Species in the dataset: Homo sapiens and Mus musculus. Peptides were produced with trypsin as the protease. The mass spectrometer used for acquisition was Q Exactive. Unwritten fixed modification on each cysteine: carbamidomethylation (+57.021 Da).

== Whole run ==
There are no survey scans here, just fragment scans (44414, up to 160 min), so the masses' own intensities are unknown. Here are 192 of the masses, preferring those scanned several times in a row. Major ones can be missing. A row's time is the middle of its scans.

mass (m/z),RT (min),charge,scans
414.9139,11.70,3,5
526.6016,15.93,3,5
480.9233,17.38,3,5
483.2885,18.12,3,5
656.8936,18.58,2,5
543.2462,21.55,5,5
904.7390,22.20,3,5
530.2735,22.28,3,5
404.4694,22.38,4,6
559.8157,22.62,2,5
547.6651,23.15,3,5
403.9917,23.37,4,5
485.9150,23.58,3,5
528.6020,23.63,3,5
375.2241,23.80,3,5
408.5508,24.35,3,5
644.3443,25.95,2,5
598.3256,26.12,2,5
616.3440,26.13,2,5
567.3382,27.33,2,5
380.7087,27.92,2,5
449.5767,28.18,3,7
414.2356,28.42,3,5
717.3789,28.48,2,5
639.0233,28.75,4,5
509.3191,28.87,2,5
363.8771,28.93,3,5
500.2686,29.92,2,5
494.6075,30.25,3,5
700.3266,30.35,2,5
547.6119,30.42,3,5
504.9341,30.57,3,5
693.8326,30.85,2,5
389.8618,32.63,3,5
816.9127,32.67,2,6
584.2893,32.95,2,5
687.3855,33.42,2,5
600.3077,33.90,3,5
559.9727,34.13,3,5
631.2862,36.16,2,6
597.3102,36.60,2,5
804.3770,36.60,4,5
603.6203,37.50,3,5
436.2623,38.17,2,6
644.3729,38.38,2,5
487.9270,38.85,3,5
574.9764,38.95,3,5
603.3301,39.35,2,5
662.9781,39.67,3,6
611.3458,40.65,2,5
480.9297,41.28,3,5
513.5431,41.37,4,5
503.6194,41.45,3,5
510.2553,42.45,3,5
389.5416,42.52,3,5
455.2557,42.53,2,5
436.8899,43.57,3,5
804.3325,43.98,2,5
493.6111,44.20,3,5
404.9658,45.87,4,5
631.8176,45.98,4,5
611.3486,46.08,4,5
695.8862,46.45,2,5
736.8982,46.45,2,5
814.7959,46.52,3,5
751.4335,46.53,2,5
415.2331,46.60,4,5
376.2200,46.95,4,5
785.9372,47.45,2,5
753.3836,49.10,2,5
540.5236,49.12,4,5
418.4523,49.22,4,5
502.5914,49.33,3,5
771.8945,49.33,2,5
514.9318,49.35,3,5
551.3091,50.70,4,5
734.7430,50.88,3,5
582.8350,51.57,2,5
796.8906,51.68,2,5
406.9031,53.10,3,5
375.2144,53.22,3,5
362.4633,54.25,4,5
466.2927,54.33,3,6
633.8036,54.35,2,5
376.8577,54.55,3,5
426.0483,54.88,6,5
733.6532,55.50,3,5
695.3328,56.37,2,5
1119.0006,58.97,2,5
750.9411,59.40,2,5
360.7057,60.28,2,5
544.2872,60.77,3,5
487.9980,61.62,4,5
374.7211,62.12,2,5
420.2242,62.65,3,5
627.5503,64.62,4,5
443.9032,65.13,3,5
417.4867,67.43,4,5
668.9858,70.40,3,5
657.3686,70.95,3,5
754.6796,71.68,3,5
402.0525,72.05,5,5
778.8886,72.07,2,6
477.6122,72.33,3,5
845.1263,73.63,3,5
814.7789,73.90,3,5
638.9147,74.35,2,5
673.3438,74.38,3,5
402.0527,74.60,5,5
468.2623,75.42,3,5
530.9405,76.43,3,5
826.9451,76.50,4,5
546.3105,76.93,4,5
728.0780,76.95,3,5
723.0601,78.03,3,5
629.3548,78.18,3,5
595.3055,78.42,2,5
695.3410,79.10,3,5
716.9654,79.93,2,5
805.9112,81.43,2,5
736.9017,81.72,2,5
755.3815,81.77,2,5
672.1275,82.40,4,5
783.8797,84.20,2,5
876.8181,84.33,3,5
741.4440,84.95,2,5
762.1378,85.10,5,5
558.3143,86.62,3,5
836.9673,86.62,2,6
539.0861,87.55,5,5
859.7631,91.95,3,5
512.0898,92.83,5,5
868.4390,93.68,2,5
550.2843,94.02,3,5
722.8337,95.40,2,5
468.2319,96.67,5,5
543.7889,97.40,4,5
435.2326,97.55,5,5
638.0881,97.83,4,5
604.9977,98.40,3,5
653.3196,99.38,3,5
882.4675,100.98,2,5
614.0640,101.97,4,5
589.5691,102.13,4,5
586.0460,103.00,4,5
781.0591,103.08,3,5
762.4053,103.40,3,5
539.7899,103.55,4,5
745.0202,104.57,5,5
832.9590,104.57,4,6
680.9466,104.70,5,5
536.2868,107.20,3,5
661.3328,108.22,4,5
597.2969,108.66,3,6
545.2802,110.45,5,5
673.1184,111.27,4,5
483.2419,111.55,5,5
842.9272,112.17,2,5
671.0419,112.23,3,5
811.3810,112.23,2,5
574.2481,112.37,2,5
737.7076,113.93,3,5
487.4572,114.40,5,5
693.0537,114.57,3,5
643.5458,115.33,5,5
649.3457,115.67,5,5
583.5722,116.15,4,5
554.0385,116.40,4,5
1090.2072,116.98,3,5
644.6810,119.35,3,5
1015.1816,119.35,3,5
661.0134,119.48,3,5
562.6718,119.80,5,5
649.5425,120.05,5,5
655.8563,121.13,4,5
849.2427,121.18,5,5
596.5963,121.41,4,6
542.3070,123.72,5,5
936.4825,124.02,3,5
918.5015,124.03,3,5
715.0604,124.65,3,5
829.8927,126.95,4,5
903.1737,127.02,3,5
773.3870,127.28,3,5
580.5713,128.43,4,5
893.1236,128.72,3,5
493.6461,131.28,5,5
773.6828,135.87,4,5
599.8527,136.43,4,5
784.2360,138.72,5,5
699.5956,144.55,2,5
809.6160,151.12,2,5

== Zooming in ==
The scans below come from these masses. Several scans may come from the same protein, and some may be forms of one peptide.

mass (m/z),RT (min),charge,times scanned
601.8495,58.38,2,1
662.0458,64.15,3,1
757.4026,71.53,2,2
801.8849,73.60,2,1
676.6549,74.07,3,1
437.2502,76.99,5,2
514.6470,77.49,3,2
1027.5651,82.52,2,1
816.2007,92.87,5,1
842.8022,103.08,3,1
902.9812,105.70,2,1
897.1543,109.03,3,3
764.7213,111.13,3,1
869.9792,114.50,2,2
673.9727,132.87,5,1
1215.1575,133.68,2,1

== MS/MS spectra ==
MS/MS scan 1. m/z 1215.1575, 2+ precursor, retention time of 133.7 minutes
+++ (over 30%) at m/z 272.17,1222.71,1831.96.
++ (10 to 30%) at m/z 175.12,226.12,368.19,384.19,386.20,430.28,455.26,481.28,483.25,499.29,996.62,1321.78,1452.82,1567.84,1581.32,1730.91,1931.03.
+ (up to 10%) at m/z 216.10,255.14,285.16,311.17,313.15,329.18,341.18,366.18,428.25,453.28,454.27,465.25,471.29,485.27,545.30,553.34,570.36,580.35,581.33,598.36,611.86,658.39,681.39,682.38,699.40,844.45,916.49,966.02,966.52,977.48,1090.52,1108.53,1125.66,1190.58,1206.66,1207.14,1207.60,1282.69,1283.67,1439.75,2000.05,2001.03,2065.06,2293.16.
Likeliest peptide: GINTLVTYDMVPEPKIIDAALR - 99%
Ions assigned: 175.12 = y1, 216.10 = int. NT, 285.16 = b3, 311.17 = int. INT-18, 329.18 = int. INT, 368.19 = b4-18, 386.20 = b4, 428.25 = int. NTLV, 430.28 = y4, 471.29 = a5, 481.28 = b5-18, 499.29 = b5, 545.30 = y5, 570.36 = a6, 580.35 = b6-18, 581.33 = b6-17, 598.36 = b6, 611.86 = y11^2+, 658.39 = y6, 681.39 = b7-18, 699.40 = b7, 844.45 = b8-18, 916.49 = y16^2+, 966.02 = y17^2+, 966.52 = y17^2+ isotope, 996.62 = y9, 1090.52 = b10-18, 1108.53 = b10, 1125.66 = y10, 1190.58 = b11-17, 1207.60 = b11, 1222.71 = y11, 1321.78 = y12, 1452.82 = y13, 1567.84 = y14, 1730.91 = y15, 1831.96 = y16, 1931.03 = y17

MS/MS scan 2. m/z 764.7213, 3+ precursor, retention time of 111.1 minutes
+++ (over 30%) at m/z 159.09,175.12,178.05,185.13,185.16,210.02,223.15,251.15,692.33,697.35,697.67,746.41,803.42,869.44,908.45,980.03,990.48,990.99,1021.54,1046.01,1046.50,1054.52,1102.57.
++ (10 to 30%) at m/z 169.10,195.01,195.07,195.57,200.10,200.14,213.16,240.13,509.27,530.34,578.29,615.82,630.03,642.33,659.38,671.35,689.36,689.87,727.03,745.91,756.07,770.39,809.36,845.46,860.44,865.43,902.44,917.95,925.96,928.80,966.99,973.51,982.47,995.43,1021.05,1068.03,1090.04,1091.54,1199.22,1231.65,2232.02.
Likeliest peptide: LAQENMDLFKEQWEKQVR - 99%
Ions assigned: 159.09 = imm(W), 175.12 = y1, 185.13 = b2, 530.34 = y4, 615.82 = y9^2+, 659.38 = y5, 689.36 = y10^2+, 727.03 = y17^3+, 745.91 = y11^2+, 746.41 = y11^2+ isotope, 803.42 = y12^2+, 845.46 = y6, 860.44 = y13-17^2+, 925.96 = y14^2+, 973.51 = y7, 990.48 = y15^2+, 1046.01 = y16-17^2+, 1054.52 = y16^2+, 1090.04 = y17^2+, 1102.57 = y8

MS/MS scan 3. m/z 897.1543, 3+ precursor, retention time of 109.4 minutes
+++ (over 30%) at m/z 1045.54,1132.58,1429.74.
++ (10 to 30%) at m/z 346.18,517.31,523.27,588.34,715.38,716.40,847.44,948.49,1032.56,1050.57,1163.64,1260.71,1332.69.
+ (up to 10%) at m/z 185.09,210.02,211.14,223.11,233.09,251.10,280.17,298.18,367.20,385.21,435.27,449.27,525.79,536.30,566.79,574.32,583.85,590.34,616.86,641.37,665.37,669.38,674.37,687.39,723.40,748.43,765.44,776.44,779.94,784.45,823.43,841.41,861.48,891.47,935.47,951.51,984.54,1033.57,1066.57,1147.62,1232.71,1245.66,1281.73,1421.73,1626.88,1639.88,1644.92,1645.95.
Likeliest peptide: YSLPPHQKVPLPSLSPTMQAGTIAR - 99%
Ions assigned: 185.09 = int. PS, 211.14 = int. LP, 223.11 = a2, 233.09 = b2-18, 251.10 = b2, 280.17 = int. SLP-18, 298.18 = int. SLP, 346.18 = b3-18, 385.21 = int. PSLS, 517.31 = y5, 523.27 = y10^2+, 525.79 = b9^2+, 566.79 = y11^2+, 574.32 = b10^2+, 588.34 = y6, 590.34 = int. PHQKV, 687.39 = int. PPHQKV, 715.38 = y14^2+, 716.40 = y7, 847.44 = y8, 891.47 = prec-17^3+, 948.49 = y9, 951.51 = b8, 1032.56 = b9-18, 1045.54 = y10, 1050.57 = b9, 1066.57 = y20^2+, 1132.58 = y11, 1147.62 = b10, 1163.64 = y22^2+, 1232.71 = a11, 1245.66 = y12, 1260.71 = b11, 1332.69 = y13, 1429.74 = y14, 1626.88 = b15-18, 1639.88 = y16, 1644.92 = b15

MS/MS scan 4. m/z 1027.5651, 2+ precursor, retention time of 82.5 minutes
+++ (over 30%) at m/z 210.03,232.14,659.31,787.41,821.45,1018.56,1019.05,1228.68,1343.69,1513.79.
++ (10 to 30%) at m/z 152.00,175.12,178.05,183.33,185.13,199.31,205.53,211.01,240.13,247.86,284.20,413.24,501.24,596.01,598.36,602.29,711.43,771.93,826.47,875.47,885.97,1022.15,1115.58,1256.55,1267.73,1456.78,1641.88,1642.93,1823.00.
Likeliest peptide: LAVEKGIDLTQVKGTGPDGR - 99%
Ions assigned: 175.12 = y1, 185.13 = b2, 232.14 = y2, 284.20 = b3, 413.24 = b4, 501.24 = y5, 598.36 = b6, 602.29 = y6, 659.31 = y7, 711.43 = b7, 787.41 = y8, 821.45 = y16^2+, 826.47 = b8, 885.97 = y17^2+, 1018.56 = prec-18^2+, 1019.05 = prec-17^2+, 1115.58 = y11, 1228.68 = y12, 1267.73 = b12, 1343.69 = y13, 1456.78 = y14, 1513.79 = y15, 1641.88 = y16, 1823.00 = b18

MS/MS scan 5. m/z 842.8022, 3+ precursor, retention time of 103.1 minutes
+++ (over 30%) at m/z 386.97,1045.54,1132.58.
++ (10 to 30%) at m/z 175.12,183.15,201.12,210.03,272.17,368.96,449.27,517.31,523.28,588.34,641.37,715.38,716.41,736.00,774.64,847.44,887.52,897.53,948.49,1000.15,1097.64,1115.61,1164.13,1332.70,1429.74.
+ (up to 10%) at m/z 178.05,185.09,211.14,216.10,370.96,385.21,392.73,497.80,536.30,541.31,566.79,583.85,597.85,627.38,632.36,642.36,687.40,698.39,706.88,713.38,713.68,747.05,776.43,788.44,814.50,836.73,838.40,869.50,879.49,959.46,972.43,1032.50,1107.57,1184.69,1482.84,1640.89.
Relative to scan 3, this peptide measures about 163.06 Da lighter. Recurring here: scan 3's y9, y10, y10^2+, y11, y11^2+, y13, y14 and y14^2+. Shifted by that mass: scan 3's b8 to 788.44 (b7 here), b9 to 887.52 (b8 here), b11 to 1097.64 (b10 here).
Likeliest peptide: SLPPHQKVPLPSLSPTMQAGTIAR - 99%
Ions assigned: 175.12 = y1, 183.15 = int. LP-28, 185.09 = int. PS, 201.12 = b2, 211.14 = int. LP, 385.21 = int. PSLS, 517.31 = y5, 523.28 = y10^2+, 566.79 = y11^2+, 588.34 = y6, 597.85 = b11^2+, 632.36 = b12-18^2+, 641.37 = b12^2+, 687.40 = int. PPHQKV, 698.39 = y7-18, 715.38 = y14^2+, 716.41 = y7, 788.44 = b7, 847.44 = y8, 869.50 = b8-18, 887.52 = b8, 948.49 = y9, 1045.54 = y10, 1097.64 = b10, 1132.58 = y11, 1332.70 = y13, 1429.74 = y14

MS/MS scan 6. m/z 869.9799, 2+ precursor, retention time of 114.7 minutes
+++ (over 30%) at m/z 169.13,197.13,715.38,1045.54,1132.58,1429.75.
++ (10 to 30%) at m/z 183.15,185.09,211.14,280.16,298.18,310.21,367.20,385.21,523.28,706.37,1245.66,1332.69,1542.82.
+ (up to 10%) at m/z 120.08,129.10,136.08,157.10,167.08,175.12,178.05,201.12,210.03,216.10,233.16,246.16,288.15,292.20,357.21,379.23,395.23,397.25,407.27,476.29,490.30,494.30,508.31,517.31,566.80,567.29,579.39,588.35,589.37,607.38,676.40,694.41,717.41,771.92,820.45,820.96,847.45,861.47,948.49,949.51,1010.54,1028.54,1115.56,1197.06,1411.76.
Compared with scan 5, the neutral mass is about 787.44 Da lighter. Shared peaks include scan 5's y9, y10, y10^2+, y11, y11^2+, y13, y14 and y14^2+.
Likeliest peptide: VPLPSLSPTMQAGTIAR - 99%
Ions assigned: 157.10 = int. PS-28, 167.08 = int. PS-18, 169.13 = a2, 175.12 = y1, 183.15 = int. PL-28, 185.09 = int. PS, 197.13 = b2, 201.12 = int. SL, 211.14 = int. PL, 246.16 = y2, 280.16 = int. LPS-18, 288.15 = int. SLS, 292.20 = b3-18, 298.18 = int. LPS, 310.21 = b3, 385.21 = int. PSLS, 395.23 = int. PLPS, 407.27 = b4, 476.29 = b5-18, 494.30 = b5, 508.31 = int. PLPSL, 517.31 = y5, 523.28 = y10^2+, 566.80 = y11^2+, 579.39 = a6, 588.35 = y6, 589.37 = b6-18, 607.38 = b6, 676.40 = b7-18, 694.41 = b7, 706.37 = y14-18^2+, 715.38 = y14^2+, 771.92 = y15^2+, 847.45 = y8, 861.47 = prec-17^2+, 948.49 = y9, 1045.54 = y10, 1132.58 = y11, 1245.66 = y12, 1332.69 = y13, 1429.75 = y14, 1542.82 = y15

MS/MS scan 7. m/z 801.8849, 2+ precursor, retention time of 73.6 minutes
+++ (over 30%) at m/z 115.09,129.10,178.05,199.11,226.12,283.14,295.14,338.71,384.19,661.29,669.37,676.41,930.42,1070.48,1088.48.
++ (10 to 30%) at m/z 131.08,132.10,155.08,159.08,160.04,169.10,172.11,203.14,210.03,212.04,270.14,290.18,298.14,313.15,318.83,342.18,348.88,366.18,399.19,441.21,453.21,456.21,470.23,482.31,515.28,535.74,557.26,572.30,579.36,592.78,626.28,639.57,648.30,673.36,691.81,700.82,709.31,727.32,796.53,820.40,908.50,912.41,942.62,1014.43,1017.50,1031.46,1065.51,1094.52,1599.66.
Likeliest peptide: TPAEASSTGQTGPQSAL - 99%
Ions assigned: 132.10 = y1, 199.11 = b2, 203.14 = y2, 270.14 = b3, 283.14 = int. GPQ, 295.14 = int. PQS-18, 298.14 = int. PAE, 313.15 = int. PQS, 384.19 = int. QTGP, 399.19 = b4, 456.21 = int. PAEAS, 470.23 = b5, 515.28 = y5, 557.26 = b6, 572.30 = y6, 626.28 = b7-18, 727.32 = b8-18, 912.41 = b10-18, 930.42 = b10, 1014.43 = b11-17, 1031.46 = b11, 1070.48 = b12-18, 1088.48 = b12

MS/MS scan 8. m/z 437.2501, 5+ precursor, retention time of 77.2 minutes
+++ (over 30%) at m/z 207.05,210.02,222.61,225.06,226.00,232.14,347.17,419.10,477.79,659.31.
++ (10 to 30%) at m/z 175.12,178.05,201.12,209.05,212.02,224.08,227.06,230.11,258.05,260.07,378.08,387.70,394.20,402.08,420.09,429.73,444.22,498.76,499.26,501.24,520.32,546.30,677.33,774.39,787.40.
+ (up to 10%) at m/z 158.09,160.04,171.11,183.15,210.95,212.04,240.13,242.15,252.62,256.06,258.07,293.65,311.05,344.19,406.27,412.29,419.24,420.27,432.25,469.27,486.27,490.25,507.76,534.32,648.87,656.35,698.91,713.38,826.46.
Against scan 4, the neutral mass is about 128.10 Da heavier. Recurring here: that scan's y1, y2, y5, y7 and y8. Moved by the same mass: scan 4's b3 to 412.29 (b4 here).
Likeliest peptide: KLAVEKGIDLTQVKGTGPDGR - 99%
Ions assigned: 158.09 = y1-17, 175.12 = y1, 222.61 = y4^2+, 232.14 = y2, 344.19 = int. KGTG, 347.17 = y3, 394.20 = y8^2+, 412.29 = b4, 420.27 = b8^2+, 444.22 = y4, 469.27 = b9-17^2+, 477.79 = b9^2+, 498.76 = y10-18^2+, 499.26 = y10-17^2+, 501.24 = y5, 534.32 = b10^2+, 648.87 = b12^2+, 659.31 = y7, 787.40 = y8

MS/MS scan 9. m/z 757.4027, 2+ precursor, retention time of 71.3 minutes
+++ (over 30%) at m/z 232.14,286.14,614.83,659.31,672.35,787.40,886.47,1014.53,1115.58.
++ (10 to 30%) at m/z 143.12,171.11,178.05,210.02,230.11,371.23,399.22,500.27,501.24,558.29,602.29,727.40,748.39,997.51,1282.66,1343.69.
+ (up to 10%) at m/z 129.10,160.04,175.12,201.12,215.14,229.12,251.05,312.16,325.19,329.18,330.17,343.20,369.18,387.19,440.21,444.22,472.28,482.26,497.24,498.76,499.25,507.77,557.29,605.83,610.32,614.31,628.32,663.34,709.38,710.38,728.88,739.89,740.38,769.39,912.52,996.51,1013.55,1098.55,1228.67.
Against scan 4, the neutral mass is about 540.32 Da lighter. The peaks in common include scan 4's y2, y5, y6, y7, y8, y11, y12 and y13. Moved by the same mass: scan 4's b7 to 171.11 (b2 here), b8 to 286.14 (b3 here), b12 to 727.40 (b7 here), b18 to 1282.66 (b13 here).
Likeliest peptide: GIDLTQVKGTGPDGR - 99%
Ions assigned: 143.12 = a2, 171.11 = b2, 175.12 = y1, 201.12 = int. ID-28, 215.14 = int. LT, 229.12 = int. ID, 230.11 = int. TQ, 232.14 = y2, 286.14 = b3, 312.16 = int. DLT-18, 325.19 = int. LTQ-18, 329.18 = int. TQV, 330.17 = int. DLT, 343.20 = int. LTQ, 371.23 = a4, 399.22 = b4, 444.22 = y4, 472.28 = a5, 482.26 = b5-18, 499.25 = y10-17^2+, 500.27 = b5, 501.24 = y5, 507.77 = y10^2+, 558.29 = y11^2+, 602.29 = y6, 605.83 = y12-18^2+, 610.32 = b6-18, 614.83 = y12^2+, 628.32 = b6, 659.31 = y7, 663.34 = y13-18^2+, 672.35 = y13^2+, 709.38 = b7-18, 727.40 = b7, 748.39 = prec-18^2+, 769.39 = y8-18, 787.40 = y8, 886.47 = y9, 912.52 = b9, 996.51 = y10-18, 997.51 = y10-17, 1013.55 = b10, 1014.53 = y10, 1098.55 = y11-17, 1115.58 = y11, 1228.67 = y12, 1282.66 = b13, 1343.69 = y13

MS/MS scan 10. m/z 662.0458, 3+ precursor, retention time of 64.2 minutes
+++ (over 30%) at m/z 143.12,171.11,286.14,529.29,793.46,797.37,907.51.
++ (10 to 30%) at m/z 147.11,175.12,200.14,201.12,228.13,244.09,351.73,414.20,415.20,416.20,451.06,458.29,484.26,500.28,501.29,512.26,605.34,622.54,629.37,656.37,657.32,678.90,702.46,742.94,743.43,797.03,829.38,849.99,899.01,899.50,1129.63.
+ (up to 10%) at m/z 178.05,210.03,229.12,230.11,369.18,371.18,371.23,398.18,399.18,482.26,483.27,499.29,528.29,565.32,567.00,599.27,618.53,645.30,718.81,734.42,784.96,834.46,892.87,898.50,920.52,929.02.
Relative to scan 9, this peptide measures about 470.32 Da heavier. The peaks in common include that scan's b2 and b3. Shifted by that mass, divided by the ion's charge: that scan's y2 to 702.46 (y6 here), y7 to 1129.63 (y11 here), y10^2+ to 742.94 (y14^2+ here), y11^2+ to 793.46 (y15^2+ here), y12^2+ to 849.99 (y16^2+ here).
Likeliest peptide: GIDLTQVKGTGPDGRITKK - 99%
Ions assigned: 143.12 = a2, 147.11 = y1, 171.11 = b2, 200.14 = int. QV-28, 201.12 = int. ID-28, 228.13 = int. QV, 229.12 = int. ID, 230.11 = int. TQ, 286.14 = b3, 351.73 = y6^2+, 482.26 = b5-18, 565.32 = y11^2+, 567.00 = y16^3+, 605.34 = y17^3+, 629.37 = y12^2+, 656.37 = prec-17^3+, 678.90 = y13^2+, 702.46 = y6, 734.42 = y14-17^2+, 742.94 = y14^2+, 743.43 = y14^2+ isotope, 793.46 = y15^2+, 849.99 = y16^2+, 898.50 = y17-18^2+, 899.01 = y17-18^2+ isotope, 907.51 = y17^2+, 1129.63 = y11

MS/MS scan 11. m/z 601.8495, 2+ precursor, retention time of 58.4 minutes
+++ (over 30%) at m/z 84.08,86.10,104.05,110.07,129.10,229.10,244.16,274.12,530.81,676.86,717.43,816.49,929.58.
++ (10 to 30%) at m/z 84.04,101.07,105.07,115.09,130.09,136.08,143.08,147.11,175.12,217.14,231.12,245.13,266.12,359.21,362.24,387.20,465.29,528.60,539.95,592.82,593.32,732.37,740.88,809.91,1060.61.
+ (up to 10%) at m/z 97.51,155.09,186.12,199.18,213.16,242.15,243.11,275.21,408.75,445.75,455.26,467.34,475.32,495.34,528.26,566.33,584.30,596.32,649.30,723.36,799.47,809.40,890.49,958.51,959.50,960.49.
Likeliest peptide: AAMIVNQLSKK - 99%
Ions assigned: 84.04 = imm(Q-17), 84.08 = imm(K-17), 86.10 = imm(L/I), 101.07 = imm(Q), 104.05 = imm(M), 115.09 = a2, 129.10 = y1-18, 130.09 = y1-17, 143.08 = b2, 147.11 = y1, 213.16 = int. IV, 217.14 = int. MI-28, 242.15 = int. QL, 243.11 = int. NQ, 245.13 = int. MI, 274.12 = b3, 275.21 = y2, 359.21 = y6^2+, 362.24 = y3, 387.20 = b4, 408.75 = y7^2+, 455.26 = int. IVNQ, 465.29 = y8^2+, 475.32 = y4, 530.81 = y9^2+, 566.33 = y10^2+, 717.43 = y6, 799.47 = y7-17, 816.49 = y7, 929.58 = y8, 1060.61 = y9

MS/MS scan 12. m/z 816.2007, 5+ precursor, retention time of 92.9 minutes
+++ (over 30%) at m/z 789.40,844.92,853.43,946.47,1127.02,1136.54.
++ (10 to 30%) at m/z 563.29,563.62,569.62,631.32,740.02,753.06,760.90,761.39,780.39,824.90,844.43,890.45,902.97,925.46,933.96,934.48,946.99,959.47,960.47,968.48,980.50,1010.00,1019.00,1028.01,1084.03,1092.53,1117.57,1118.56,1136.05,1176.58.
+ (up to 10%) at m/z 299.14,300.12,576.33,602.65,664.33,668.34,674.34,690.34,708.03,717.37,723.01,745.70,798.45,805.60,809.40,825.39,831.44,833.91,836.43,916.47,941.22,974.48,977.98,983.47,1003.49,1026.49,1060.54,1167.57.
Likeliest peptide: not identified

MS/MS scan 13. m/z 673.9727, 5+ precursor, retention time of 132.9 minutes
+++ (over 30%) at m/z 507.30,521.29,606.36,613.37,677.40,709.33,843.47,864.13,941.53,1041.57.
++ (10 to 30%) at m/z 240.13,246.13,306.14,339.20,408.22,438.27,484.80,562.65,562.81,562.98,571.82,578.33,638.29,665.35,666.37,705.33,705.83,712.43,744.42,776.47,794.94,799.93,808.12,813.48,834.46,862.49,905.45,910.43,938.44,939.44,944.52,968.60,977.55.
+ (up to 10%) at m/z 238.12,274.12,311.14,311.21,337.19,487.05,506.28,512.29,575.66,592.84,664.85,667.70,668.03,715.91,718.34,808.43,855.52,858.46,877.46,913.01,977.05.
Likeliest peptide: VAPAPAAVVPPTGPGMAPVPTGVFTDIPISNIRR - 90%
Ions assigned: 240.13 = int. APA, 311.21 = a4, 337.19 = int. APAP, 339.20 = b4, 408.22 = int. PAPAA, 438.27 = int. PAAVV, 484.80 = y8^2+, 562.65 = y15^3+, 562.98 = y15^3+ isotope, 578.33 = b7, 592.84 = y10^2+, 666.37 = y11^2+, 677.40 = b8, 715.91 = y12^2+, 744.42 = y13^2+, 776.47 = b9, 794.94 = y14^2+, 834.46 = y15-18^2+, 843.47 = y15^2+, 855.52 = y7, 864.13 = y25^3+, 941.53 = y17^2+, 968.60 = y8, 977.05 = y18^2+, 977.55 = y18^2+ isotope

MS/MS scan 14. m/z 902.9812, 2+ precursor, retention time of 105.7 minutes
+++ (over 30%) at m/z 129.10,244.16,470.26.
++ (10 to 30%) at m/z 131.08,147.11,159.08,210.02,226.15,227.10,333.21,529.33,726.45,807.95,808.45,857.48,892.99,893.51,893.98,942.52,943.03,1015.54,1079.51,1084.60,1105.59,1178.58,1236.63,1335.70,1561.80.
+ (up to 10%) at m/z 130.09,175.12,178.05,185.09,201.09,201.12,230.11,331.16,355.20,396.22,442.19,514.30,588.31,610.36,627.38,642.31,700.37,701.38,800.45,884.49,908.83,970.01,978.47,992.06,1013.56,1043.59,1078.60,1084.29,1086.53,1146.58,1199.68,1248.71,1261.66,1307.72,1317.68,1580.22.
Likeliest peptide: KGINTLVTYDMVPEPK - 99%
Ions assigned: 129.10 = y1-18, 130.09 = y1-17, 147.11 = y1, 201.12 = int. VT, 226.15 = y2-18, 227.10 = int. PE, 244.16 = y2, 355.20 = y3-18, 396.22 = b4-17, 470.26 = y4, 514.30 = b5, 610.36 = b6-17, 627.38 = b6, 700.37 = y6, 726.45 = b7, 893.98 = prec-18^2+, 1079.51 = y9, 1105.59 = b10, 1178.58 = y10, 1236.63 = b11, 1317.68 = b12-18, 1335.70 = b12, 1561.80 = b14

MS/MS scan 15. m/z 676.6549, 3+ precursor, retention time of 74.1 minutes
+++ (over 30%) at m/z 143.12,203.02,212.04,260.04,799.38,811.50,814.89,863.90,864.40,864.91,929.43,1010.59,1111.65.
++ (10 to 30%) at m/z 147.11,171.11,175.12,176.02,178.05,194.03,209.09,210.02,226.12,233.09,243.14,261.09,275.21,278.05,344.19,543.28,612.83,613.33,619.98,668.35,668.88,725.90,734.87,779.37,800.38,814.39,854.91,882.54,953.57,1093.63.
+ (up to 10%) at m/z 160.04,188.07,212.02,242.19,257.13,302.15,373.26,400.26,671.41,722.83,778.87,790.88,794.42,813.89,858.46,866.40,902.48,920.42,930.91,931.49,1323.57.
Likeliest peptide: GIMEEDEACGRQYTLKK - 90%
Ions assigned: 143.12 = a2, 147.11 = y1, 171.11 = b2, 275.21 = y2, 302.15 = b3, 612.83 = y10^2+, 613.33 = y10^2+ isotope, 668.35 = y11-18^2+, 734.87 = y12^2+, 790.88 = y13-17^2+, 799.38 = y13^2+, 854.91 = y14-18^2+, 863.90 = y14^2+, 864.40 = y14^2+ isotope, 864.91 = y14^2+ 2nd isotope, 920.42 = y15-18^2+, 929.43 = y15^2+

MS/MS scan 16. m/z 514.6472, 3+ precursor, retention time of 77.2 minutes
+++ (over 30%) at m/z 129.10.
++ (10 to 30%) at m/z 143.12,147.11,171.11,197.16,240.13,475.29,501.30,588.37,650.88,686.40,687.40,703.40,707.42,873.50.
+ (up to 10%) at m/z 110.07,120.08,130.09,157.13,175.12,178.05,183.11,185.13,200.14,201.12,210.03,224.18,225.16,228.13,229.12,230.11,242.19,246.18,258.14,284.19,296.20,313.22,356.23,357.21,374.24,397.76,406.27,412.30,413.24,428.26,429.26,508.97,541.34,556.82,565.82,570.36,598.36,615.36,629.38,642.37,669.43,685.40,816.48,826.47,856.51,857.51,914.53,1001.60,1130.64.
Likeliest peptide: KLAVEKGIDLTQVK - 99%
Ions assigned: 129.10 = y1-18, 130.09 = y1-17, 143.12 = int. AV-28, 147.11 = y1, 157.13 = int. LA-28, 171.11 = int. AV, 185.13 = int. LA, 200.14 = int. QV-28, 201.12 = int. VE-28, 224.18 = b2-18, 225.16 = b2-17, 228.13 = int. QV, 229.12 = int. VE, 230.11 = int. TQ, 240.13 = int. EK-18, 242.19 = b2, 246.18 = y2, 258.14 = int. EK, 284.19 = int. LAV, 296.20 = b3-17, 313.22 = b3, 356.23 = y3-18, 357.21 = y3-17, 374.24 = y3, 412.30 = b4, 475.29 = y4, 501.30 = y9^2+, 508.97 = prec-17^3+, 541.34 = b5, 556.82 = y10-18^2+, 565.82 = y10^2+, 570.36 = y5-18, 588.37 = y5, 615.36 = y11^2+, 650.88 = y12^2+, 669.43 = b6, 703.40 = y6, 707.42 = y13^2+, 816.48 = y7, 873.50 = y8, 1001.60 = y9, 1130.64 = y10

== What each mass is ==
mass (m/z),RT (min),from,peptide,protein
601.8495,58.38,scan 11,AAMIVNQLSKK,JUP
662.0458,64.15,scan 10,GIDLTQVKGTGPDGRITKK,DLAT
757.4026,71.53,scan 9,GIDLTQVKGTGPDGR,DLAT
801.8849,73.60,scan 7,TPAEASSTGQTGPQSAL,MRPS18B
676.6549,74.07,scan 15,GIMEEDEACGRQYTLKK,JUP
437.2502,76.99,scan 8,KLAVEKGIDLTQVKGTGPDGR,DLAT
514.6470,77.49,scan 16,KLAVEKGIDLTQVK,DLAT
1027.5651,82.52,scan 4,LAVEKGIDLTQVKGTGPDGR,DLAT
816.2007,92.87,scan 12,unlabelled,-
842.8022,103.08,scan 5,SLPPHQKVPLPSLSPTMQAGTIAR,DLAT
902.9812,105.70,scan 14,KGINTLVTYDMVPEPK,COX5A
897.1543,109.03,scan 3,YSLPPHQKVPLPSLSPTMQAGTIAR,DLAT
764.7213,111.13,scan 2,LAQENMDLFKEQWEKQVR,CTNNA1
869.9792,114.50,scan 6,VPLPSLSPTMQAGTIAR,DLAT
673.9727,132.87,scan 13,VAPAPAAVVPPTGPGMAPVPTGVFTDIPISNIRR,DLAT
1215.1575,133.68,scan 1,GINTLVTYDMVPEPKIIDAALR,COX5A

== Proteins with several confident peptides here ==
- Scans 1 and 14: 2 peptides of Cytochrome c oxidase subunit 5A, mitochondrial (COX5A, P20674). These scans cover residues 72-94 of its 150 residues.
- Scans 3, 4, 5, 6, 8, 9, 10, 13 and 16: 9 peptides of Dihydrolipoyllysine-residue acetyltransferase component of pyruvate dehydrogenase complex, mitochondrial (DLAT, P10515). These scans cover residues 86-110, 363-387 and 397-430 of its 647 residues.
- Scans 11 and 15: 2 peptides of Junction plakoglobin (JUP, P14923). These scans cover residues 41-57 and 162-172 of its 745 residues.